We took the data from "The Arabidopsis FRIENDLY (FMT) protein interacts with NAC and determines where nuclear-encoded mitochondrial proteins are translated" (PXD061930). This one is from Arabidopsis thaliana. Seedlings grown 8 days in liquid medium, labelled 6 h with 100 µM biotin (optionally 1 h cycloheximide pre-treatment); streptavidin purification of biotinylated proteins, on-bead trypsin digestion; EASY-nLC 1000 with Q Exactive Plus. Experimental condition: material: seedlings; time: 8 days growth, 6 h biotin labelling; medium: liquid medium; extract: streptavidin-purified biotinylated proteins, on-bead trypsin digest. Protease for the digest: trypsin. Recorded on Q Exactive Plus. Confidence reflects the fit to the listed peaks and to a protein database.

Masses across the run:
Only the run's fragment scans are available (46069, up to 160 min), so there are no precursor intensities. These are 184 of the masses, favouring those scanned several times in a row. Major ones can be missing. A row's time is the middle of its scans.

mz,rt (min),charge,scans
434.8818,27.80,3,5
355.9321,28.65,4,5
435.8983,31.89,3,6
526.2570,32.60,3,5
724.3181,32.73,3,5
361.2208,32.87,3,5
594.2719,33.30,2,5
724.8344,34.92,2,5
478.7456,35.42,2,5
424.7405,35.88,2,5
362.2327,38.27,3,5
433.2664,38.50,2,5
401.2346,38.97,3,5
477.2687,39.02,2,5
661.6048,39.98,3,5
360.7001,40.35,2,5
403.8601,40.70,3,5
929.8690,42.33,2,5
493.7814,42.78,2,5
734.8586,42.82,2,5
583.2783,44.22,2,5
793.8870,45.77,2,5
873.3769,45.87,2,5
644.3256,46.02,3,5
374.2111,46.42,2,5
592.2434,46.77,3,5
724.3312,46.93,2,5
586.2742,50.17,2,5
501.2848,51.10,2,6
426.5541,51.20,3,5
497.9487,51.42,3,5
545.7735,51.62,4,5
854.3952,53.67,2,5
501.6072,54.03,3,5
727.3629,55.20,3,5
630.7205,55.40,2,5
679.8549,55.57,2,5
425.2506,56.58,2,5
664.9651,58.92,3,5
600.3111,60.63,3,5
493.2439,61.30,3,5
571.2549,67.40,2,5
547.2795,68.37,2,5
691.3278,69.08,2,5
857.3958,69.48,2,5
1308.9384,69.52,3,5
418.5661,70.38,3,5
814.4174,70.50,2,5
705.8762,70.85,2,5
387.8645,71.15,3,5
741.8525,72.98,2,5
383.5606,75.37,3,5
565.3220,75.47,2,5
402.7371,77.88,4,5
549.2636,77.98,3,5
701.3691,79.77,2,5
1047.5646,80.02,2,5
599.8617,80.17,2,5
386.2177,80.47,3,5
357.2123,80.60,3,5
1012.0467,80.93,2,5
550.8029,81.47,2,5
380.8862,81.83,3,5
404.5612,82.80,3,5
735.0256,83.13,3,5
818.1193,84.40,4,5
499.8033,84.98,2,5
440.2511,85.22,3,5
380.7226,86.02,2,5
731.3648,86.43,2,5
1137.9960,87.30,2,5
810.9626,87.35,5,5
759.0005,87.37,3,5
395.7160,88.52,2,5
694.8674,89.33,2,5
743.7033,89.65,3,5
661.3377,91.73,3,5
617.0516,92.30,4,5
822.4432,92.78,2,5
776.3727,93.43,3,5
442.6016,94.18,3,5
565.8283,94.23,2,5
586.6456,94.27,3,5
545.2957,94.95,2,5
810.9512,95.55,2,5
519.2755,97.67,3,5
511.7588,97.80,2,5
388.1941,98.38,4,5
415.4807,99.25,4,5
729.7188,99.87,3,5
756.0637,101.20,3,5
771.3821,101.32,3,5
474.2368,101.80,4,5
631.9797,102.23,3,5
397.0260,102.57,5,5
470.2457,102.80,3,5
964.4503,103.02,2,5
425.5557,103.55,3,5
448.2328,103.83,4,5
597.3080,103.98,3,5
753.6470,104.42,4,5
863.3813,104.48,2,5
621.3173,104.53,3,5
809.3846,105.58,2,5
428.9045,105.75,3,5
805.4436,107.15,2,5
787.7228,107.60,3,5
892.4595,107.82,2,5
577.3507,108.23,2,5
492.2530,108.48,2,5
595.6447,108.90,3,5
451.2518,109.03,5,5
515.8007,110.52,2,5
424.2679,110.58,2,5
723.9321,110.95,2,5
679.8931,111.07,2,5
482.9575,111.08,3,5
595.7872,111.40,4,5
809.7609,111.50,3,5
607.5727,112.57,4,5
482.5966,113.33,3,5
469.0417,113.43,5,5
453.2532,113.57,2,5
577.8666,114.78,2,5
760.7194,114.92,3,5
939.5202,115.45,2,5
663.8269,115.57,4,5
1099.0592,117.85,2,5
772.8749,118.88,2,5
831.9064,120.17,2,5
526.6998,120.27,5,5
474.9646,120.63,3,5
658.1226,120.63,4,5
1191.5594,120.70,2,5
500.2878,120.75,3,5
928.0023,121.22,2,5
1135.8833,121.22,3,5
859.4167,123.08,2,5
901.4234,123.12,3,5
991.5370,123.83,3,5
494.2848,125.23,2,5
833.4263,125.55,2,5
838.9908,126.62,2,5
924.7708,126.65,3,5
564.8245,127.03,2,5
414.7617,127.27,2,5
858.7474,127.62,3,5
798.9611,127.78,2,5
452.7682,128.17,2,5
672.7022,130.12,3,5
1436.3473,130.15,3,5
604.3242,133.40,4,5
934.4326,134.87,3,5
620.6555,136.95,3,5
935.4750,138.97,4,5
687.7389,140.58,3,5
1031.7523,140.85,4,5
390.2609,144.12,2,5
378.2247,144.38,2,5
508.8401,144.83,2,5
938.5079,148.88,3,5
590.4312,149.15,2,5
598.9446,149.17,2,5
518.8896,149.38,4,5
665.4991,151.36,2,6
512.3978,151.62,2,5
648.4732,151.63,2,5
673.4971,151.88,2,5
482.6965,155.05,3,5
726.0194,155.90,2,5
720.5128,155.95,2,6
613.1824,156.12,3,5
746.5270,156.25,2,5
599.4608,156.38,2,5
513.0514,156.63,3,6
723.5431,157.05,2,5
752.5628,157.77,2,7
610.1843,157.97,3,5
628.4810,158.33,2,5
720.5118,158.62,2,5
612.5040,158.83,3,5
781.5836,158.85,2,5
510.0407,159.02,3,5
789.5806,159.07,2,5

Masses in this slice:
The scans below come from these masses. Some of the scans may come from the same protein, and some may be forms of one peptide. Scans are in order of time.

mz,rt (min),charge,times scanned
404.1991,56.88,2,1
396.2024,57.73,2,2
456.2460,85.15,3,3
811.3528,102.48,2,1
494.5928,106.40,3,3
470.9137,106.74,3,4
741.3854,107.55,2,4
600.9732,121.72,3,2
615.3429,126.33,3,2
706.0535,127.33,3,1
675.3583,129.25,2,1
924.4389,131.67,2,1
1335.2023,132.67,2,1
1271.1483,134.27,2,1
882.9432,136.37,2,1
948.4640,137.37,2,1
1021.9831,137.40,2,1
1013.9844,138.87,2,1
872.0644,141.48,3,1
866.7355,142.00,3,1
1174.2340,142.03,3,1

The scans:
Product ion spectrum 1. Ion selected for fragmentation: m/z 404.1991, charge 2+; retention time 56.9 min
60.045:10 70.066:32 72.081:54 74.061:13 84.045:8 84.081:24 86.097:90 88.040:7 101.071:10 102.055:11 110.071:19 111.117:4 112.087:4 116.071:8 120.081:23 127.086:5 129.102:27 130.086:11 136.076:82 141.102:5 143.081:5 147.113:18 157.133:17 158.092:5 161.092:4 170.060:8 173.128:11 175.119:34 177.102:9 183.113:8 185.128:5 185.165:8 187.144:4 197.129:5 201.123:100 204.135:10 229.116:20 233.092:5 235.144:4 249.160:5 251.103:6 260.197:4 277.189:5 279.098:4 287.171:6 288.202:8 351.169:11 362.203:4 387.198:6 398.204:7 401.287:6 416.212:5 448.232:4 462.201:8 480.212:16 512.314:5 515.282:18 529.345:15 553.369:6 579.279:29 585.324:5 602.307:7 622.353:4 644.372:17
Explained peaks: 147.11 -> y1 +K, 204.14 -> y2 +G, 351.17 -> y3 +M(ox), 480.21 -> y4 +E, 579.28 -> y5 +V, 229.12 -> b2 +DL, 129.10 -> y1-H2O, 130.09 -> y1-NH3, 287.17 -> y3-CH4SO, 416.21 -> y4-CH4SO, 462.20 -> y4-H2O, 515.28 -> y5-CH4SO, 88.04 -> a1, 201.12 -> a2, 72.08 -> V immonium, 84.05 -> E-H2O immonium, 84.08 -> K-NH3 immonium, 86.10 -> L/I immonium, 102.06 -> E immonium
Suggested sequence: DLVEM(ox)GK (near certain)

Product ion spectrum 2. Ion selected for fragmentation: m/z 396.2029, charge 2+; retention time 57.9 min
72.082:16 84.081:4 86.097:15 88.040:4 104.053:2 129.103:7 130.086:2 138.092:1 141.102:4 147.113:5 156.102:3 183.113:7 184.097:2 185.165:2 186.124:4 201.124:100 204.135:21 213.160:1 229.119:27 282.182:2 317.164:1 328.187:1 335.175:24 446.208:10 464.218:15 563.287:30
Against scan 1, the neutral mass is about 15.99 Da lighter. The peaks in common include scan 1's b2, y1 and y2. Shifted by that mass: scan 1's y3 to 335.18, y4 to 464.22, y5 to 563.29.
Explained peaks: 147.11 -> y1 +K, 204.14 -> y2 +G, 335.18 -> y3 +M, 464.22 -> y4 +E, 563.29 -> y5 +V, 229.12 -> b2 +DL, 328.19 -> b3 +V, 129.10 -> y1-H2O, 130.09 -> y1-NH3, 186.12 -> y2-H2O, 317.16 -> y3-H2O, 446.21 -> y4-H2O, 88.04 -> a1, 201.12 -> a2, 185.17 -> int LV-CO, 213.16 -> int LV, 72.08 -> V immonium, 84.08 -> K-NH3 immonium, 86.10 -> L/I immonium, 104.05 -> M immonium
Suggested sequence: DLVEMGK (near certain)

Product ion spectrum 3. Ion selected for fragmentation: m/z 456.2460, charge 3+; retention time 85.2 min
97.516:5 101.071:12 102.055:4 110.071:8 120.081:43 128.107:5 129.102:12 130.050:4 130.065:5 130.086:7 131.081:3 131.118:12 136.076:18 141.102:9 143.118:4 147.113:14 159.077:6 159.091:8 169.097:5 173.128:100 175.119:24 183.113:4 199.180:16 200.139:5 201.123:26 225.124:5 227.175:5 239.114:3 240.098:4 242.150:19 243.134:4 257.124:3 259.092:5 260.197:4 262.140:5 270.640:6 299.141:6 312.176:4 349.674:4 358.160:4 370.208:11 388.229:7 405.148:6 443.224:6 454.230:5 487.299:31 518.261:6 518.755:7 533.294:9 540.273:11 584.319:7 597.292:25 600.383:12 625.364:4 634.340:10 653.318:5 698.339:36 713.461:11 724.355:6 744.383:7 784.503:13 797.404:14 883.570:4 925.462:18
Explained peaks: 175.12 -> y1 +R, 312.18 -> y2 +H, 443.22 -> y3 +M, 540.27 -> y4 +P, 270.64 -> y4 2+, 597.29 -> y5 +G, 698.34 -> y6 +T, 349.67 -> y6 2+, 797.40 -> y7 +V, 925.46 -> y8 +Q, 201.12 -> b2 +SI, 454.23 -> y8-H2O 2+, 518.26 -> y9-H2O 2+, 518.76 -> y9-NH3 2+, 183.11 -> b2-H2O, 173.13 -> a2, 131.08 -> int TG-CO, 159.08 -> int TG, 199.18 -> int IL-CO, 227.18 -> int IL, 242.15 -> int LQ, 257.12 -> int QQ, 370.21 -> int LQQ, 101.07 -> Q immonium, 110.07 -> H immonium
Suggested sequence: SILQQVTGPMHR (near certain)

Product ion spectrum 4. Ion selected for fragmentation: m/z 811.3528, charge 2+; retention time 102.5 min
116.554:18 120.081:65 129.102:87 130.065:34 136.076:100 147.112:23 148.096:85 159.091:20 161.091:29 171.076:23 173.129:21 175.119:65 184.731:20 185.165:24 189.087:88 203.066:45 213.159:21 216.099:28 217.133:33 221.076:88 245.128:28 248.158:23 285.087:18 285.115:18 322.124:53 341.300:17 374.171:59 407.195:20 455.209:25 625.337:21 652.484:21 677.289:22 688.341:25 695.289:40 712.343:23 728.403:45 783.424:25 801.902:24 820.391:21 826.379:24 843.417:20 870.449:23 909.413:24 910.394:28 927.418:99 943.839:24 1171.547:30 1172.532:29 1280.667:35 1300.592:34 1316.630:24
Explained peaks: 221.08 -> y2 +SD, 322.12 -> y3 +T, 695.29 -> y6 +PFE, 910.39 -> y8 +NT, 407.20 -> b3 +KYD, 712.34 -> b6 +FSA, 826.38 -> b7 +N, 927.42 -> b8 +T, 1171.55 -> b10 +PF, 1300.59 -> b11 +E, 203.07 -> y2-H2O, 677.29 -> y6-H2O, 909.41 -> b8-H2O, 455.21 -> b8-H2O 2+, 374.17 -> int PFE, 120.08 -> F immonium, 136.08 -> Y immonium
Suggested sequence: KYDFSANTPFETSD (near certain)

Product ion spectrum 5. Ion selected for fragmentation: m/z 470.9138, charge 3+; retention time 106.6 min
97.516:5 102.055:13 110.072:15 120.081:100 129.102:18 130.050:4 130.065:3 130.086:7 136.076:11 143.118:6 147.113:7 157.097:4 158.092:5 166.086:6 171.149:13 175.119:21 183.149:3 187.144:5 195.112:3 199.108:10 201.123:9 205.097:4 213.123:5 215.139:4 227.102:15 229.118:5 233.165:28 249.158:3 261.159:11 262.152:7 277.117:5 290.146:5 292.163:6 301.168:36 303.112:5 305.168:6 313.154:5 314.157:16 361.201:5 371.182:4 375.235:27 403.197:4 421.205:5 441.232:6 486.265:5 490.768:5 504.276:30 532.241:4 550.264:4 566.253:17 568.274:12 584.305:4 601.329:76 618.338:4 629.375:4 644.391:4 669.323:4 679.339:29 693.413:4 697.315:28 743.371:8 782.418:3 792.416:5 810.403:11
Explained peaks: 175.12 -> y1 +R, 262.15 -> y2 +S, 375.24 -> y3 +L, 504.28 -> y4 +E, 601.33 -> y5 +P, 301.17 -> y5 2+, 292.16 -> b2 +KY, 421.21 -> b3 +E, 568.27 -> b4 +F, 697.32 -> b5 +E, 810.40 -> b6 +L, 158.09 -> y1-NH3, 486.27 -> y4-H2O, 584.31 -> y5-NH3, 403.20 -> b3-H2O, 550.26 -> b4-H2O, 669.32 -> a5, 199.11 -> int PE-CO, 201.12 -> int LS, 227.10 -> int PE, 277.12 -> int EF, 102.06 -> E immonium, 120.08 -> F immonium, 136.08 -> Y immonium
Suggested sequence: KYEFELPELSR (near certain)

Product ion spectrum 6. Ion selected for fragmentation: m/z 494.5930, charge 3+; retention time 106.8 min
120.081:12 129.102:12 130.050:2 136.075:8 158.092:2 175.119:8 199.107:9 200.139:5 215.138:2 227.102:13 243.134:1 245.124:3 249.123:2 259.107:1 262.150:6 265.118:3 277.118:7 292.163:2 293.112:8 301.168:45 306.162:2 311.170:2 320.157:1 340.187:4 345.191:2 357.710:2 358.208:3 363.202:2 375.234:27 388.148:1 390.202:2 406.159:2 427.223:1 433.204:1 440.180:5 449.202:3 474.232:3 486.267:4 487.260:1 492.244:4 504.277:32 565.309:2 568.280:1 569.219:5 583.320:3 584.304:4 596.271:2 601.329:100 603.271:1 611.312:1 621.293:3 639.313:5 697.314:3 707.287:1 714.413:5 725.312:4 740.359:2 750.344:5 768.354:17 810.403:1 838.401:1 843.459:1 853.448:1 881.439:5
Against scan 5, this peptide measures about 71.04 Da heavier. The peaks in common include scan 5's y1, y2, y3, y4, y5 and y5 2+. Shifted by that mass: scan 5's b2 to 363.20 (b3 here), b3 to 492.24 (b4 here), b4 to 639.31 (b5 here), b5 to 768.35 (b6 here), b6 to 881.44 (b7 here).
Explained peaks: 175.12 -> y1 +R, 262.15 -> y2 +S, 375.23 -> y3 +L, 504.28 -> y4 +E, 601.33 -> y5 +P, 301.17 -> y5 2+, 714.41 -> y6 +L, 357.71 -> y6 2+, 843.46 -> y7 +E, 200.14 -> b2 +AK, 363.20 -> b3 +Y, 492.24 -> b4 +E, 639.31 -> b5 +F, 320.16 -> b5 2+, 768.35 -> b6 +E, 881.44 -> b7 +L, 158.09 -> y1-NH3, 245.12 -> y2-NH3, 358.21 -> y3-NH3, 486.27 -> y4-H2O, 583.32 -> y5-H2O, 584.30 -> y5-NH3, 292.16 -> y5-H2O 2+, 345.19 -> b3-H2O, 474.23 -> b4-H2O, 750.34 -> b6-H2O, 740.36 -> a6, 853.45 -> a7, 199.11 -> int PE-CO, 215.14 -> int EL-CO, 227.10 -> int PE, 243.13 -> int EL, 249.12 -> int EF-CO, 259.11 -> int EF-H2O, 265.12 -> int YE-CO, 277.12 -> int EF, 293.11 -> int YE, 340.19 -> int ELP, 388.15 -> int EFE-H2O, 390.20 -> int FEL, 406.16 -> int EFE, 440.18 -> int YEF, 568.28 -> int KYEF, 569.22 -> int YEFE, 120.08 -> F immonium, 136.08 -> Y immonium
Suggested sequence: AKYEFELPELSR (near certain)

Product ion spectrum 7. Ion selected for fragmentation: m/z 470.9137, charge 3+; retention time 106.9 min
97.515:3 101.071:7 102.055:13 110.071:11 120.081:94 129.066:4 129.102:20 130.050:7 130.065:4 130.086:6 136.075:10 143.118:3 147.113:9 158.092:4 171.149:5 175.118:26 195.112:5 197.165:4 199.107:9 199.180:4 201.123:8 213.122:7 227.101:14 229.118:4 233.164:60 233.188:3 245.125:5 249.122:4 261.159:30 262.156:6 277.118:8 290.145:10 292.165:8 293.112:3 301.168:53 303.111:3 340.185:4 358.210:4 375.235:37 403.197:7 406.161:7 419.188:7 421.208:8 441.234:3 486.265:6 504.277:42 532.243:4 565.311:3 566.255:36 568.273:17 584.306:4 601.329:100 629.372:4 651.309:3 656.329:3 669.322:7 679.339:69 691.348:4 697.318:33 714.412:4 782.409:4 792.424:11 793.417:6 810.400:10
The same precursor as scan 5 and at about the same time. Recurring here: scan 5's b4, b5, b6, y1, y3, y4, y5 and y5 2+.
Explained peaks: 175.12 -> y1 +R, 375.24 -> y3 +LS, 504.28 -> y4 +E, 601.33 -> y5 +P, 301.17 -> y5 2+, 714.41 -> y6 +L, 292.17 -> b2 +KY, 421.21 -> b3 +E, 568.27 -> b4 +F, 697.32 -> b5 +E, 810.40 -> b6 +L, 158.09 -> y1-NH3, 245.13 -> y2-NH3, 358.21 -> y3-NH3, 486.27 -> y4-H2O, 584.31 -> y5-NH3, 403.20 -> b3-H2O, 669.32 -> a5, 782.41 -> a6, 199.11 -> int PE-CO, 201.12 -> int LS, 227.10 -> int PE, 249.12 -> int EF-CO, 277.12 -> int EF, 293.11 -> int YE, 340.19 -> int ELP, 406.16 -> int EFE, 102.06 -> E immonium, 120.08 -> F immonium, 136.08 -> Y immonium
Suggested sequence: KYEFELPELSR (near certain)

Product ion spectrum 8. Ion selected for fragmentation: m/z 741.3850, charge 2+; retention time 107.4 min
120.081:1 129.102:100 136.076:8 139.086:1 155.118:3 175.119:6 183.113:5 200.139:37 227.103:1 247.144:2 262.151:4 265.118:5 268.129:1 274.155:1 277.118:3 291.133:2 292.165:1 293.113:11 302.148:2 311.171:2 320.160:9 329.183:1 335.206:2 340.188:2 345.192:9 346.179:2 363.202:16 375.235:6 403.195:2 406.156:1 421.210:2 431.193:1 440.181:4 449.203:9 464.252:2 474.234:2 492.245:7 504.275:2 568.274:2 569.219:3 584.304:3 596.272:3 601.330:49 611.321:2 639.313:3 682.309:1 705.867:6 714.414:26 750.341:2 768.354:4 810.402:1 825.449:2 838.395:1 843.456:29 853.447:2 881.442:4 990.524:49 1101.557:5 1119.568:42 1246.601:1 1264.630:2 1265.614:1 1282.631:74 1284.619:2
The same neutral mass as scan 6, in a different charge state. Shared peaks include scan 6's b7, y1, y2, y3, y4, y5, y6 and y7.
Explained peaks: 175.12 -> y1 +R, 262.15 -> y2 +S, 375.24 -> y3 +L, 504.28 -> y4 +E, 601.33 -> y5 +P, 714.41 -> y6 +L, 843.46 -> y7 +E, 990.52 -> y8 +F, 1119.57 -> y9 +E, 1282.63 -> y10 +Y, 705.87 -> y11 2+ +K, 200.14 -> b2 +AK, 363.20 -> b3 +Y, 492.25 -> b4 +E, 639.31 -> b5 +F, 768.35 -> b6 +E, 881.44 -> b7 +L, 584.30 -> y5-NH3, 825.45 -> y7-H2O, 1101.56 -> y9-H2O, 1264.63 -> y10-H2O, 1265.61 -> y10-NH3, 183.11 -> b2-NH3, 345.19 -> b3-H2O, 346.18 -> b3-NH3, 474.23 -> b4-H2O, 750.34 -> b6-H2O, 335.21 -> a3, 464.25 -> a4, 611.32 -> a5, 853.45 -> a7, 227.10 -> int PE, 265.12 -> int YE-CO, 277.12 -> int EF, 292.17 -> int KY, 293.11 -> int YE, 340.19 -> int ELP, 403.20 -> int KYE-H2O, 421.21 -> int KYE, 440.18 -> int YEF, 568.27 -> int KYEF, 569.22 -> int YEFE, 120.08 -> F immonium, 136.08 -> Y immonium
Suggested sequence: AKYEFELPELSR (near certain)

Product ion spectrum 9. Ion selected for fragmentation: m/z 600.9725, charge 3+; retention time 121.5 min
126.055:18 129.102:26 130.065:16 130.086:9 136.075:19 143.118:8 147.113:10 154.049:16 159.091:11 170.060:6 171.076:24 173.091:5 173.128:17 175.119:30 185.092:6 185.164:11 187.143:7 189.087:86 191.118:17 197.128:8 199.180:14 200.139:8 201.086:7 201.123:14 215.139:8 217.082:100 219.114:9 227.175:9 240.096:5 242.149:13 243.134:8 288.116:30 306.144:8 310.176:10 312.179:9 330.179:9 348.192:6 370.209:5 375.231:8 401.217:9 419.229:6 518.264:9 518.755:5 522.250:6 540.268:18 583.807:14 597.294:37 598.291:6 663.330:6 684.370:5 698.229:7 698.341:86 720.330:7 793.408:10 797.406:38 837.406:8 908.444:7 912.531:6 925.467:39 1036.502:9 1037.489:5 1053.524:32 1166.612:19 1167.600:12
Relative to scan 3, the neutral mass is about 434.18 Da heavier. The peaks in common include scan 3's y1, y2, y4, y5, y6, y7 and y8.
Explained peaks: 175.12 -> y1 +R, 312.18 -> y2 +H, 540.27 -> y4 +PM, 597.29 -> y5 +G, 698.34 -> y6 +T, 797.41 -> y7 +V, 925.47 -> y8 +Q, 1053.52 -> y9 +Q, 1166.61 -> y10 +L, 583.81 -> y10 2+, 217.08 -> b2 +SE, 288.12 -> b3 +A, 908.44 -> y8-NH3, 1036.50 -> y9-NH3, 518.26 -> y9-H2O 2+, 518.76 -> y9-NH3 2+, 189.09 -> a2, 173.09 -> int EA-CO, 173.13 -> int SI-CO, 191.12 -> int AF-CO, 199.18 -> int IL-CO, 201.09 -> int EA, 201.12 -> int SI, 219.11 -> int AF, 227.18 -> int IL, 242.15 -> int LQ, 306.14 -> int AFS, 330.18 -> int FSI-H2O, 348.19 -> int FSI, 370.21 -> int LQQ, 419.23 -> int AFSI
Suggested sequence: SEAFSILQQVTGPMHR (near certain)

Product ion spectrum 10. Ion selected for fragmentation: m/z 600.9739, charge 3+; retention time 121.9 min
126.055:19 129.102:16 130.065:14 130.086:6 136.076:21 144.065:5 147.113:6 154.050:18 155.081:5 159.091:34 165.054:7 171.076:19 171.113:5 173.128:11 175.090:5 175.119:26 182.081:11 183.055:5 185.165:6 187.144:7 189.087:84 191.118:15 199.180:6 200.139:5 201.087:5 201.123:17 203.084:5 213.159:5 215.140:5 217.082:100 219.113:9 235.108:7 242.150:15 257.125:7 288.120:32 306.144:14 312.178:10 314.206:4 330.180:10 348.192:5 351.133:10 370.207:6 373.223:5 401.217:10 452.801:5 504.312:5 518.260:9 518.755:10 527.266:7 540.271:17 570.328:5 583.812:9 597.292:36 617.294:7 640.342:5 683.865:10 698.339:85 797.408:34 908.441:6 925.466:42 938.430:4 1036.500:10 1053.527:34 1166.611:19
Same precursor as scan 9 and at about the same time. The peaks in common include scan 9's y4, y5, y6, y7, y8, y9, y10 and y10 2+.
Explained peaks: 175.12 -> y1 +R, 312.18 -> y2 +H, 540.27 -> y4 +PM, 597.29 -> y5 +G, 698.34 -> y6 +T, 797.41 -> y7 +V, 925.47 -> y8 +Q, 1053.53 -> y9 +Q, 527.27 -> y9 2+, 1166.61 -> y10 +L, 583.81 -> y10 2+, 683.87 -> y12 2+ +SI, 217.08 -> b2 +SE, 288.12 -> b3 +A, 908.44 -> y8-NH3, 1036.50 -> y9-NH3, 518.26 -> y9-H2O 2+, 518.76 -> y9-NH3 2+, 617.29 -> b6-H2O, 189.09 -> a2, 155.08 -> int GP, 173.13 -> int SI-CO, 191.12 -> int AF-CO, 201.09 -> int EA, 201.12 -> int SI, 219.11 -> int AF, 235.11 -> int FS, 242.15 -> int LQ, 257.13 -> int QQ, 306.14 -> int AFS, 314.21 -> int SIL, 330.18 -> int FSI-H2O, 348.19 -> int FSI, 370.21 -> int LQQ
Suggested sequence: SEAFSILQQVTGPMHR (near certain)

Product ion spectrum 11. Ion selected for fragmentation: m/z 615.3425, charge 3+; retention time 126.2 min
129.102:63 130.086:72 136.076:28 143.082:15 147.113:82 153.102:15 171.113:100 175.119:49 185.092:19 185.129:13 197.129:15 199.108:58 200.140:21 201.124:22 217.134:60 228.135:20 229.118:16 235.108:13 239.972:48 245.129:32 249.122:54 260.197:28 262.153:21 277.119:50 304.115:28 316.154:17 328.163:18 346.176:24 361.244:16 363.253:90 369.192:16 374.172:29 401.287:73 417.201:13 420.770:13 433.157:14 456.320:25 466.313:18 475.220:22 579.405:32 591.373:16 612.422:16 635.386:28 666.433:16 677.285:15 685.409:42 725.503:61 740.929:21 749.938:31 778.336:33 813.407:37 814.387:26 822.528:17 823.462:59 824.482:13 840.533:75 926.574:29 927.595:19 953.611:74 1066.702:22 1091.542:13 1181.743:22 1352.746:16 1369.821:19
Explained peaks: 147.11 -> y1 +K, 260.20 -> y2 +I, 456.32 -> y4 +PV, 612.42 -> y5 +R, 725.50 -> y6 +L, 363.25 -> y6 2+, 840.53 -> y7 +D, 420.77 -> y7 2+, 953.61 -> y8 +L, 1066.70 -> y9 +I, 1181.74 -> y10 +D, 591.37 -> y10 2+, 1369.82 -> y12 +TS, 685.41 -> y12 2+, 749.94 -> y13 2+ +E, 823.46 -> y14 2+ +F, 199.11 -> b2 +TP, 346.18 -> b3 +F, 475.22 -> b4 +E, 778.34 -> b7 +TSD, 129.10 -> y1-H2O, 130.09 -> y1-NH3, 822.53 -> y7-H2O, 740.93 -> y13-H2O 2+, 328.16 -> b3-H2O, 171.11 -> a2, 197.13 -> int PV, 201.12 -> int DI-CO, 217.13 -> int PF-CO, 229.12 -> int DI, 245.13 -> int PF, 249.12 -> int FE-CO, 277.12 -> int FE, 304.12 -> int TSD, 316.15 -> int SDI, 374.17 -> int PFE, 417.20 -> int TSDI, 433.16 -> int ETSD, 466.31 -> int LRPV, 677.29 -> int PFETSD
Suggested sequence: TPFETSDILDLRPVIK (near certain)

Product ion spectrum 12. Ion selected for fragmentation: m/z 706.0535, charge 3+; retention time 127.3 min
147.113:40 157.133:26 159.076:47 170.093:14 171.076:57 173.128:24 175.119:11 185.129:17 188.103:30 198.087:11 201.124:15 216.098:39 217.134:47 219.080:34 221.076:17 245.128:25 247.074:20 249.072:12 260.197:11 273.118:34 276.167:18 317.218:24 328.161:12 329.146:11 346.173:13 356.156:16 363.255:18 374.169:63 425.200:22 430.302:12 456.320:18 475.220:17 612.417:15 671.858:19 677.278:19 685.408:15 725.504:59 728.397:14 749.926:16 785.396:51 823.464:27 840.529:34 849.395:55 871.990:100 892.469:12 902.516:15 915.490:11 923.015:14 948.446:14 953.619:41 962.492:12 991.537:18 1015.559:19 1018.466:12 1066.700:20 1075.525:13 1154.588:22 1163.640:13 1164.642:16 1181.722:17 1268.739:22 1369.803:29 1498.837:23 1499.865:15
Relative to scan 11, the neutral mass is about 272.13 Da heavier. Recurring here: that scan's y7, y8, y9, y10, y12, y12 2+, y13 2+ and y14 2+.
Explained peaks: 147.11 -> y1 +K, 260.20 -> y2 +I, 456.32 -> y4 +PV, 612.42 -> y5 +R, 725.50 -> y6 +L, 363.26 -> y6 2+, 840.53 -> y7 +D, 953.62 -> y8 +L, 1066.70 -> y9 +I, 1181.72 -> y10 +D, 1369.80 -> y12 +TS, 685.41 -> y12 2+, 1498.84 -> y13 +E, 749.93 -> y13 2+, 823.46 -> y14 2+ +F, 871.99 -> y15 2+ +P, 159.08 -> b2 +SA, 273.12 -> b3 +N, 374.17 -> b4 +T, 356.16 -> b4-H2O, 245.13 -> a3, 346.17 -> a4, 188.10 -> int NT-CO, 198.09 -> int NT-H2O, 216.10 -> int NT, 475.22 -> int TPFE, 677.28 -> int PFETSD
Suggested sequence: SANTPFETSDILDLRPVIK (very likely)

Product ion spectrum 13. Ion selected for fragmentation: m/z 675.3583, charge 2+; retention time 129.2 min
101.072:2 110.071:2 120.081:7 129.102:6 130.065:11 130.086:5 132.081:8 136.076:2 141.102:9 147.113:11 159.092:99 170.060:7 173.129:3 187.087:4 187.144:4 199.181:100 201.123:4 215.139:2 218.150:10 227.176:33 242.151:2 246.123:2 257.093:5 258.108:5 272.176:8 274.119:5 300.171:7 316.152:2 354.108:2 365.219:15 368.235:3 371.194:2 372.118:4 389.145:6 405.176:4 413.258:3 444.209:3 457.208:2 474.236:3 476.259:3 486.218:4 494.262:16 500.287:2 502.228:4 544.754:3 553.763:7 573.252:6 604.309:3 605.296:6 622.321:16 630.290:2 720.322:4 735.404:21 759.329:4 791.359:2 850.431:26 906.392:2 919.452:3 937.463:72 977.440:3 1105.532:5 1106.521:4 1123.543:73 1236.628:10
Explained peaks: 147.11 -> y1 +K, 218.15 -> y2 +A, 365.22 -> y3 +F, 494.26 -> y4 +E, 622.32 -> y5 +Q, 735.40 -> y6 +I, 850.43 -> y7 +D, 937.46 -> y8 +S, 1123.54 -> y9 +W, 1236.63 -> y10 +L, 227.18 -> b2 +IL, 413.26 -> b3 +W, 500.29 -> b4 +S, 129.10 -> y1-H2O, 130.09 -> y1-NH3, 201.12 -> y2-NH3, 604.31 -> y5-H2O, 605.30 -> y5-NH3, 919.45 -> y8-H2O, 1105.53 -> y9-H2O, 1106.52 -> y9-NH3, 553.76 -> y9-NH3 2+, 199.18 -> a2, 242.15 -> int IQ, 246.12 -> int WS-CO, 258.11 -> int QE, 272.18 -> int LW-CO, 274.12 -> int WS, 300.17 -> int LW, 316.15 -> int SDI, 371.19 -> int IQE, 389.15 -> int WSD, 405.18 -> int QEF, 444.21 -> int SDIQ, 486.22 -> int DIQE, 502.23 -> int LWSD, 101.07 -> Q immonium, 120.08 -> F immonium, 159.09 -> W immonium
Suggested sequence: ILWSDIQEFAK (near certain)

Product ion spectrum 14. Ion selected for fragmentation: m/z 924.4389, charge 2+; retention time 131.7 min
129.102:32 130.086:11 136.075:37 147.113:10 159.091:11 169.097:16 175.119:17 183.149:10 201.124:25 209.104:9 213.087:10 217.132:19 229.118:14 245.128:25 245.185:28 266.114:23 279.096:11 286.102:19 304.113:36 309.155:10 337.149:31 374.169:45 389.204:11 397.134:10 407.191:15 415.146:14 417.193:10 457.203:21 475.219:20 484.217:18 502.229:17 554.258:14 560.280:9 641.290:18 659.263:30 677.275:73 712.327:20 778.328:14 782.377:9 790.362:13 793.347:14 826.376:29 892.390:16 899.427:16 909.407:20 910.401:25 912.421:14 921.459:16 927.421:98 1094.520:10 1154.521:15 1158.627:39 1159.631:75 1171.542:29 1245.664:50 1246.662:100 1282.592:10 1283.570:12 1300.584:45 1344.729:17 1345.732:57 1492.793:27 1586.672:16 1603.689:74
Against scan 4, the neutral mass is about 226.17 Da heavier. Shared peaks include that scan's b3, b6, b7, b8, b10 and b11. Shifted by that mass: that scan's y6 to 921.46 (y8 here).
Explained peaks: 245.19 -> y2 +IL, 921.46 -> y8, 407.19 -> b3 +KYD, 554.26 -> b4 +F, 641.29 -> b5 +S, 712.33 -> b6 +A, 826.38 -> b7 +N, 927.42 -> b8 +T, 1171.54 -> b10 +PF, 1300.58 -> b11 +E, 1603.69 -> b14 +TSD, 909.41 -> b8-H2O, 910.40 -> b8-NH3, 1154.52 -> b10-NH3, 1282.59 -> b11-H2O, 1283.57 -> b11-NH3, 1586.67 -> b14-NH3, 793.35 -> b14-H2O 2+, 899.43 -> a8, 286.10 -> int TSD-H2O, 304.11 -> int TSD, 374.17 -> int PFE, 475.22 -> int TPFE, 677.28 -> int PFETSD, 136.08 -> Y immonium
Suggested sequence: KYDFSANTPFETSDIL (near certain)

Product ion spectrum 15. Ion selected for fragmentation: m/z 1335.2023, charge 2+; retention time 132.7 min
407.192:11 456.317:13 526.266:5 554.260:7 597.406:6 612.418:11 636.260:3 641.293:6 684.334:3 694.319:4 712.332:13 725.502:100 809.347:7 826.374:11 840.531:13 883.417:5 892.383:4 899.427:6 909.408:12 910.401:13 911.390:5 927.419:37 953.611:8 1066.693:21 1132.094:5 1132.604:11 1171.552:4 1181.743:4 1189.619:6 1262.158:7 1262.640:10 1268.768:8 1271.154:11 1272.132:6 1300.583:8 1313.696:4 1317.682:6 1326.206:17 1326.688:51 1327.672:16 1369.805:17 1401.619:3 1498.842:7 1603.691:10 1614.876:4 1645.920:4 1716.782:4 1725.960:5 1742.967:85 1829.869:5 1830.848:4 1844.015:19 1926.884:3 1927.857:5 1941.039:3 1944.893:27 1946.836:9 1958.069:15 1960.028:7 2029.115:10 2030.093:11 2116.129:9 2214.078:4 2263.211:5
Against scan 12, this peptide measures about 553.25 Da heavier. The peaks in common include that scan's y5, y6, y7, y8, y9, y10, y12 and y13. Moved by the same mass: that scan's b2 to 712.33 (b6 here), b3 to 826.37 (b7 here), b4 to 927.42 (b8 here).
Explained peaks: 456.32 -> y4, 612.42 -> y5 +R, 725.50 -> y6 +L, 840.53 -> y7 +D, 953.61 -> y8 +L, 1066.69 -> y9 +I, 1181.74 -> y10 +D, 1268.77 -> y11 +S, 1369.81 -> y12 +T, 1498.84 -> y13 +E, 1645.92 -> y14 +F, 1742.97 -> y15 +P, 1844.02 -> y16 +T, 1958.07 -> y17 +N, 2029.12 -> y18 +A, 2116.13 -> y19 +S, 2263.21 -> y20 +F, 1132.09 -> y20 2+, 1189.62 -> y21 2+ +D, 1271.15 -> y22 2+ +Y, 407.19 -> b3 +KYD, 554.26 -> b4 +F, 641.29 -> b5 +S, 712.33 -> b6 +A, 826.37 -> b7 +N, 927.42 -> b8 +T, 1171.55 -> b10 +PF, 1300.58 -> b11 +E, 1401.62 -> b12 +T, 1603.69 -> b14 +SD, 1716.78 -> b15 +I, 1829.87 -> b16 +L, 1944.89 -> b17 +D, 2214.08 -> b19 +LR, 1262.16 -> b22 2+ +PVI, 1725.96 -> y15-NH3, 1941.04 -> y17-NH3, 1262.64 -> y22-NH3 2+, 694.32 -> b6-H2O, 809.35 -> b7-NH3, 909.41 -> b8-H2O, 910.40 -> b8-NH3, 1926.88 -> b17-H2O, 1927.86 -> b17-NH3, 526.27 -> a4, 684.33 -> a6, 899.43 -> a8, 1326.21 -> prec-H2O 2+, 1326.69 -> prec-NH3 2+, 1132.60 -> y20 2+ isotope
Suggested sequence: KYDFSANTPFETSDILDLRPVIK (very likely)

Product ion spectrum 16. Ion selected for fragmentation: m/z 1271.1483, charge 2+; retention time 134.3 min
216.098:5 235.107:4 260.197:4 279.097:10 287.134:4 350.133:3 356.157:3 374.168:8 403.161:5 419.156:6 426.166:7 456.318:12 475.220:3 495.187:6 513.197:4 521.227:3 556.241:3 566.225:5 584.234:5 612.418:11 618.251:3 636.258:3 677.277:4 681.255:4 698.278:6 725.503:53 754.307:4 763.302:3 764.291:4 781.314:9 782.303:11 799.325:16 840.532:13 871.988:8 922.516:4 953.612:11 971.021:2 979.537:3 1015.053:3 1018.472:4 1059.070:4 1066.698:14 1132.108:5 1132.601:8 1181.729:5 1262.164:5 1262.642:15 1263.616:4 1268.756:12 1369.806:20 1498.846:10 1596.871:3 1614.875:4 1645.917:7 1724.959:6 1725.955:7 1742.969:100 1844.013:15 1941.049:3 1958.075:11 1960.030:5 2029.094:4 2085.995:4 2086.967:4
Against scan 15, the neutral mass is about 128.11 Da lighter. Shared peaks include that scan's y11, y12, y13, y14, y15, y16, y18 and y20 2+. Moved by the same mass: that scan's b5 to 513.20 (b4 here), b6 to 584.23 (b5 here), b7 to 698.28 (b6 here), b8 to 799.33 (b7 here).
Explained peaks: 260.20 -> y2 +IK, 456.32 -> y4 +PV, 612.42 -> y5 +R, 725.50 -> y6 +L, 840.53 -> y7 +D, 953.61 -> y8 +L, 1066.70 -> y9 +I, 1181.73 -> y10 +D, 1268.76 -> y11 +S, 1369.81 -> y12 +T, 1498.85 -> y13 +E, 1645.92 -> y14 +F, 1742.97 -> y15 +P, 871.99 -> y15 2+, 1844.01 -> y16 +T, 922.52 -> y16 2+, 979.54 -> y17 2+ +N, 2029.09 -> y18 +A, 1015.05 -> y18 2+, 1132.11 -> y20 2+ +FS, 279.10 -> b2 +YD, 426.17 -> b3 +F, 513.20 -> b4 +S, 584.23 -> b5 +A, 698.28 -> b6 +N, 799.33 -> b7 +T, 1724.96 -> y15-H2O, 1725.96 -> y15-NH3, 971.02 -> y17-NH3 2+, 495.19 -> b4-H2O, 566.23 -> b5-H2O, 681.26 -> b6-NH3, 781.31 -> b7-H2O, 782.30 -> b7-NH3, 556.24 -> a5, 1262.64 -> prec-NH3 2+, 216.10 -> int NT, 235.11 -> int FS, 287.13 -> int ANT, 350.13 -> int DFS, 356.16 -> int PFE-H2O, 374.17 -> int PFE, 475.22 -> int TPFE, 677.28 -> int PFETSD, 1132.60 -> y20 2+ isotope
Suggested sequence: YDFSANTPFETSDILDLRPVIK (near certain)

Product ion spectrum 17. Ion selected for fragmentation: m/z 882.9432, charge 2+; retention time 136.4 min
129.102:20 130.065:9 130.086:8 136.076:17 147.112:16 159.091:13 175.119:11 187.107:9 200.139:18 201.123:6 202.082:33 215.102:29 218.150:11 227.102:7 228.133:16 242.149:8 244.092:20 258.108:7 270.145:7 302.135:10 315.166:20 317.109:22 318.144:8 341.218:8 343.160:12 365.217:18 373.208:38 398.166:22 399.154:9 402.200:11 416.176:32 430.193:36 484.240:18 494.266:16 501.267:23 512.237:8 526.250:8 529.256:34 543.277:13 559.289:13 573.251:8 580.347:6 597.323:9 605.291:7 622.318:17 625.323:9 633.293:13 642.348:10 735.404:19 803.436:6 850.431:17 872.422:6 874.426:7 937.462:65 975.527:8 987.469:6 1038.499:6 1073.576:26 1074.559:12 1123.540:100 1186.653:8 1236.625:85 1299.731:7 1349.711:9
Against scan 13, this peptide measures about 415.17 Da heavier. The peaks in common include scan 13's y3, y4, y5, y6, y7, y8, y9 and y10. Moved by the same mass: that scan's b2 to 642.35 (b6 here).
Explained peaks: 147.11 -> y1 +K, 218.15 -> y2 +A, 365.22 -> y3 +F, 494.27 -> y4 +E, 622.32 -> y5 +Q, 735.40 -> y6 +I, 850.43 -> y7 +D, 937.46 -> y8 +S, 1123.54 -> y9 +W, 1236.63 -> y10 +L, 1349.71 -> y11 +I, 215.10 -> b2 +VD, 302.14 -> b3 +S, 416.18 -> b4 +N, 529.26 -> b5 +I, 642.35 -> b6 +L, 129.10 -> y1-H2O, 130.09 -> y1-NH3, 200.14 -> y2-H2O, 201.12 -> y2-NH3, 605.29 -> y5-NH3, 398.17 -> b4-H2O, 399.15 -> b4-NH3, 512.24 -> b5-NH3, 625.32 -> b6-NH3, 187.11 -> a2, 501.27 -> a5, 874.43 -> prec-NH3 2+, 202.08 -> int SN, 228.13 -> int NI, 242.15 -> int IQ, 258.11 -> int QE, 315.17 -> int SNI, 317.11 -> int DSN, 341.22 -> int NIL, 430.19 -> int DSNI, 159.09 -> W immonium
Suggested sequence: VDSNILWSDIQEFAK (near certain)

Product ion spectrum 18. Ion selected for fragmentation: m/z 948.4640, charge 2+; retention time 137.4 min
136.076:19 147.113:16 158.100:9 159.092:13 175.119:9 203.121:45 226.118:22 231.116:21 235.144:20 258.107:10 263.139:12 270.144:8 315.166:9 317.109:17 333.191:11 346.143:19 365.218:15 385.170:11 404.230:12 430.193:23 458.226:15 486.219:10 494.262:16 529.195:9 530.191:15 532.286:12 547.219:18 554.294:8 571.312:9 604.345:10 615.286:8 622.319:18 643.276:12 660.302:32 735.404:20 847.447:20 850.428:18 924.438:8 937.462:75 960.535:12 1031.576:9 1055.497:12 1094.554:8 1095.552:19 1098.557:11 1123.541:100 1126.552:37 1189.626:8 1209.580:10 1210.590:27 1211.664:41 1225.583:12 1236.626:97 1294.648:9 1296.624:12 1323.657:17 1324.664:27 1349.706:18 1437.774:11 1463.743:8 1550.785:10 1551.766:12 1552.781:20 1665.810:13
Against scan 17, the neutral mass is about 131.04 Da heavier. The peaks in common include that scan's y4, y5, y6, y7, y8, y9, y10 and y11. Moved by the same mass: that scan's b2 to 346.14 (b3 here), b4 to 547.22 (b5 here), b5 to 660.30 (b6 here).
Explained peaks: 147.11 -> y1 +K, 365.22 -> y3 +FA, 494.26 -> y4 +E, 622.32 -> y5 +Q, 735.40 -> y6 +I, 850.43 -> y7 +D, 937.46 -> y8 +S, 1123.54 -> y9 +W, 1236.63 -> y10 +L, 1349.71 -> y11 +I, 1463.74 -> y12 +N, 1550.79 -> y13 +S, 1665.81 -> y14 +D, 231.12 -> b2 +MV, 346.14 -> b3 +D, 547.22 -> b5 +SN, 660.30 -> b6 +I, 530.19 -> b5-NH3, 643.28 -> b6-NH3, 203.12 -> a2, 258.11 -> int QE, 315.17 -> int SNI, 317.11 -> int DSN, 430.19 -> int DSNI, 486.22 -> int DIQE, 159.09 -> W immonium
Suggested sequence: MVDSNILWSDIQEFAK (near certain)

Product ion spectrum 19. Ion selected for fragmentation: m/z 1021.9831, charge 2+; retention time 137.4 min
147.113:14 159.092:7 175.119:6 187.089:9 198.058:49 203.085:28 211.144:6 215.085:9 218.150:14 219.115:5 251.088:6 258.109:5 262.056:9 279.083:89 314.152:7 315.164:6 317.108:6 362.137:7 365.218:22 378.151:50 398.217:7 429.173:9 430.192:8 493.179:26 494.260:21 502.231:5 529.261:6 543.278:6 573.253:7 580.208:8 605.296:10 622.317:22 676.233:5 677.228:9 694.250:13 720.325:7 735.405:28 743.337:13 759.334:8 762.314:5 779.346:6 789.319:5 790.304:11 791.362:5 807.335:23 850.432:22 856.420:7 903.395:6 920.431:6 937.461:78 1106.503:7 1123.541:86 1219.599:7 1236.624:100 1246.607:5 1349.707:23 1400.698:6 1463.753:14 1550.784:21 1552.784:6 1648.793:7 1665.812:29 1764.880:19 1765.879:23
Against scan 18, this peptide measures about 147.04 Da heavier. Shared peaks include that scan's y7, y8, y9, y10, y11, y12, y13 and y14. Shifted by that mass: that scan's b2 to 378.15 (b3 here), b3 to 493.18 (b4 here), b5 to 694.25 (b6 here), b6 to 807.34 (b7 here).
Explained peaks: 147.11 -> y1 +K, 218.15 -> y2 +A, 365.22 -> y3 +F, 494.26 -> y4 +E, 622.32 -> y5 +Q, 735.41 -> y6 +I, 850.43 -> y7 +D, 937.46 -> y8 +S, 1123.54 -> y9 +W, 1236.62 -> y10 +L, 1349.71 -> y11 +I, 1463.75 -> y12 +N, 1550.78 -> y13 +S, 1665.81 -> y14 +D, 1764.88 -> y15 +V, 279.08 -> b2 +MM(ox), 378.15 -> b3 +V, 493.18 -> b4 +D, 580.21 -> b5 +S, 694.25 -> b6 +N, 807.34 -> b7 +I, 1106.50 -> b9 +LW, 605.30 -> y5-NH3, 1219.60 -> y10-NH3, 1648.79 -> y14-NH3, 215.09 -> b2-CH4SO, 314.15 -> b3-CH4SO, 677.23 -> b6-NH3, 743.34 -> b7-CH4SO, 789.32 -> b7-H2O, 790.30 -> b7-NH3, 856.42 -> b8-CH4SO, 903.40 -> b8-NH3, 251.09 -> a2, 779.35 -> a7, 258.11 -> int QE, 315.16 -> int SNI, 317.11 -> int DSN, 362.14 -> int M(ox)VD, 430.19 -> int DSNI, 502.23 -> int LWSD, 159.09 -> W immonium, 1765.88 -> y15 isotope
Suggested sequence: MM(ox)VDSNILWSDIQEFAK (toss-up) or M(ox)MVDSNILWSDIQEFAK (toss-up)
The fragments leave the site open.

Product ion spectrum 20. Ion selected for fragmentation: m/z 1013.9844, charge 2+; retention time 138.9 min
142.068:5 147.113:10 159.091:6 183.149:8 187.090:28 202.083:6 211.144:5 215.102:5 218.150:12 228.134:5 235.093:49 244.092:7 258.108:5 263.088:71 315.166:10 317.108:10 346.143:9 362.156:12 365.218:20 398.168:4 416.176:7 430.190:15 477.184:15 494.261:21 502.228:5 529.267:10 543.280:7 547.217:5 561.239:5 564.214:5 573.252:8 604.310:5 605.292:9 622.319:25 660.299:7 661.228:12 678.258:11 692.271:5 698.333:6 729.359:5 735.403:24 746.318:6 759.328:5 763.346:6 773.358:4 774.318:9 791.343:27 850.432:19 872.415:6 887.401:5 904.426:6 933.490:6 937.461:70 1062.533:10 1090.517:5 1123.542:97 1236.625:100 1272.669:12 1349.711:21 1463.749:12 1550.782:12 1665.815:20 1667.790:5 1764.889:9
Compared with scan 18, the neutral mass is about 131.04 Da heavier. Shared peaks include scan 18's y7, y8, y9, y10, y11, y12, y13 and y14. Moved by the same mass: that scan's b2 to 362.16 (b3 here), b3 to 477.18 (b4 here), b5 to 678.26 (b6 here), b6 to 791.34 (b7 here).
Explained peaks: 147.11 -> y1 +K, 218.15 -> y2 +A, 365.22 -> y3 +F, 494.26 -> y4 +E, 622.32 -> y5 +Q, 735.40 -> y6 +I, 850.43 -> y7 +D, 937.46 -> y8 +S, 1123.54 -> y9 +W, 1236.63 -> y10 +L, 1349.71 -> y11 +I, 1463.75 -> y12 +N, 1550.78 -> y13 +S, 1665.82 -> y14 +D, 1764.89 -> y15 +V, 263.09 -> b2 +MM, 362.16 -> b3 +V, 477.18 -> b4 +D, 564.21 -> b5 +S, 678.26 -> b6 +N, 791.34 -> b7 +I, 904.43 -> b8 +L, 604.31 -> y5-H2O, 605.29 -> y5-NH3, 661.23 -> b6-NH3, 774.32 -> b7-NH3, 887.40 -> b8-NH3, 235.09 -> a2, 763.35 -> a7, 202.08 -> int SN, 215.10 -> int VD, 228.13 -> int NI, 258.11 -> int QE, 315.17 -> int SNI, 317.11 -> int DSN, 346.14 -> int MVD, 416.18 -> int VDSN, 430.19 -> int DSNI, 502.23 -> int LWSD, 159.09 -> W immonium
Suggested sequence: MMVDSNILWSDIQEFAK (near certain)

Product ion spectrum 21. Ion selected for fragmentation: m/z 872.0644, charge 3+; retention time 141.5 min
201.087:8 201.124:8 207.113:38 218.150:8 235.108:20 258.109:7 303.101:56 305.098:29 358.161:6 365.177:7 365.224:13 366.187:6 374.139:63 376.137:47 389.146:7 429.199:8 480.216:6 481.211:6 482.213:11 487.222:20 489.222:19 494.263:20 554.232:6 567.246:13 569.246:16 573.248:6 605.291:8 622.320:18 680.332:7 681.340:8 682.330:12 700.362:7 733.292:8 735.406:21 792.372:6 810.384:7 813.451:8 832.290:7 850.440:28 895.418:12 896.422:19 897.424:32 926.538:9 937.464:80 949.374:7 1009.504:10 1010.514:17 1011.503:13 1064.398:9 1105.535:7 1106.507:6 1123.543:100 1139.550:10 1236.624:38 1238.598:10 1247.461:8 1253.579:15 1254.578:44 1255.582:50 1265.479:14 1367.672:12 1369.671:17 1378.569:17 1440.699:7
Explained peaks: 218.15 -> y2 +AK, 365.22 -> y3 +F, 494.26 -> y4 +E, 622.32 -> y5 +Q, 735.41 -> y6 +I, 850.44 -> y7 +D, 937.46 -> y8 +S, 1123.54 -> y9 +W, 1236.62 -> y10 +L, 235.11 -> b2 +SF, 949.37 -> b8, 1064.40 -> b9 +D, 1265.48 -> b11 +SN, 1378.57 -> b12 +I, 201.12 -> y2-NH3, 605.29 -> y5-NH3, 1105.54 -> y9-H2O, 1106.51 -> y9-NH3, 1255.58 -> y21-NH3 2+, 554.23 -> b5-H2O, 832.29 -> b7-H2O, 1247.46 -> b11-H2O, 207.11 -> a2, 258.11 -> int QE, 389.15 -> int WSD
Suggested sequence: SFSSYM(ox)MVDSNILWSDIQEFAK (toss-up) or SFSSYMM(ox)VDSNILWSDIQEFAK (toss-up)
The fragments leave the site open.

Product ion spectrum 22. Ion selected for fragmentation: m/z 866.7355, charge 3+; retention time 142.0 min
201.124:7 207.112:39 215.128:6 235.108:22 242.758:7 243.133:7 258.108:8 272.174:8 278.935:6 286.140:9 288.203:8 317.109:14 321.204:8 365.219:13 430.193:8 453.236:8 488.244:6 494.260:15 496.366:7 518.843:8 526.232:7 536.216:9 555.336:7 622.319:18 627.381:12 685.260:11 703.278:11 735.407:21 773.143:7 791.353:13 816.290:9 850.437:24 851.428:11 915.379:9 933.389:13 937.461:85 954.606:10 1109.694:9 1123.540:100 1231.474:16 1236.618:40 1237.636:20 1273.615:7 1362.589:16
Relative to scan 20, this peptide measures about 571.23 Da heavier. The peaks in common include that scan's y3, y4, y5, y6, y7, y8, y9 and y10. Shifted by that mass: scan 20's b3 to 933.39 (b8 here), b7 to 1362.59 (b12 here).
Explained peaks: 365.22 -> y3 +FAK, 494.26 -> y4 +E, 622.32 -> y5 +Q, 735.41 -> y6 +I, 850.44 -> y7 +D, 937.46 -> y8 +S, 1123.54 -> y9 +W, 1236.62 -> y10 +L, 235.11 -> b2 +SF, 703.28 -> b6, 933.39 -> b8 +MV, 1362.59 -> b12, 201.12 -> y2-NH3, 685.26 -> b6-H2O, 816.29 -> b7-H2O, 915.38 -> b8-H2O, 1231.47 -> b11-H2O, 207.11 -> a2, 258.11 -> int QE, 317.11 -> int DSN, 430.19 -> int DSNI
Suggested sequence: SFSSYMMVDSNILWSDIQEFAK (near certain)

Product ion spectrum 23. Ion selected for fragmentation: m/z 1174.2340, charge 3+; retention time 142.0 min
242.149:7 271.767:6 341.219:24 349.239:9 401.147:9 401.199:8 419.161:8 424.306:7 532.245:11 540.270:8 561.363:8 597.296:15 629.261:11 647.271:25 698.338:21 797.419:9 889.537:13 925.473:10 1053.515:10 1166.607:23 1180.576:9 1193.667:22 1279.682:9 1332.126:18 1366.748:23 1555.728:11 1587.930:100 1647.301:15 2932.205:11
Explained peaks: 540.27 -> y4, 597.30 -> y5 +G, 698.34 -> y6 +T, 797.42 -> y7 +V, 925.47 -> y8 +Q, 1053.52 -> y9 +Q, 1166.61 -> y10 +L, 1279.68 -> y11 +I, 1366.75 -> y12 +S, 341.22 -> b3 +VQL, 1555.73 -> b14-NH3
Suggested sequence: VQLAEGM(ox)LSESYTFFSEAFSILQQVTGPMHR isolated at M+1 (very likely)

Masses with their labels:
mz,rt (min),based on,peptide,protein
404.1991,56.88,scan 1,DLVEM(ox)GK,FMT
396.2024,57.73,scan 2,DLVEMGK,FMT
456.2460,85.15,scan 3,SILQQVTGPMHR,FMT
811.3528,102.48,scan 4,KYDFSANTPFETSD,FMT
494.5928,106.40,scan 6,AKYEFELPELSR,FMT
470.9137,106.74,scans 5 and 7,KYEFELPELSR,FMT
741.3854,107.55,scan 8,AKYEFELPELSR,FMT
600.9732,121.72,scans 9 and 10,SEAFSILQQVTGPMHR,FMT
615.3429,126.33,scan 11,TPFETSDILDLRPVIK,FMT
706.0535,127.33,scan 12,SANTPFETSDILDLRPVIK,FMT
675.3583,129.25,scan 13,ILWSDIQEFAK,FMT
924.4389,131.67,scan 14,KYDFSANTPFETSDIL,FMT
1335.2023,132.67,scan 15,KYDFSANTPFETSDILDLRPVIK,FMT
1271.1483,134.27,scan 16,YDFSANTPFETSDILDLRPVIK,FMT
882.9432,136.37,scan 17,VDSNILWSDIQEFAK,FMT
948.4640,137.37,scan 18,MVDSNILWSDIQEFAK,FMT
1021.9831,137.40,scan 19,MM(ox)VDSNILWSDIQEFAK (site uncertain),FMT
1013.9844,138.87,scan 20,MMVDSNILWSDIQEFAK,FMT
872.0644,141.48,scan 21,SFSSYM(ox)MVDSNILWSDIQEFAK (site uncertain),FMT
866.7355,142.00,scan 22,SFSSYMMVDSNILWSDIQEFAK,FMT
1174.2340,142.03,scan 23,VQLAEGM(ox)LSESYTFFSEAFSILQQVTGPMHR isolated at M+1,FMT

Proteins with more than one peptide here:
- Scans 1, 2, 3, 4, 5, 6, 7, 8, 9, 10, 11, 12, 13, 14, 15, 16, 17, 18, 19, 20, 21, 22 and 23: 17 peptides of Clustered mitochondria protein (FMT, F4J5S1). These scans cover residues 937-970, 994-1016 and 1027-1064 of its 1407 residues.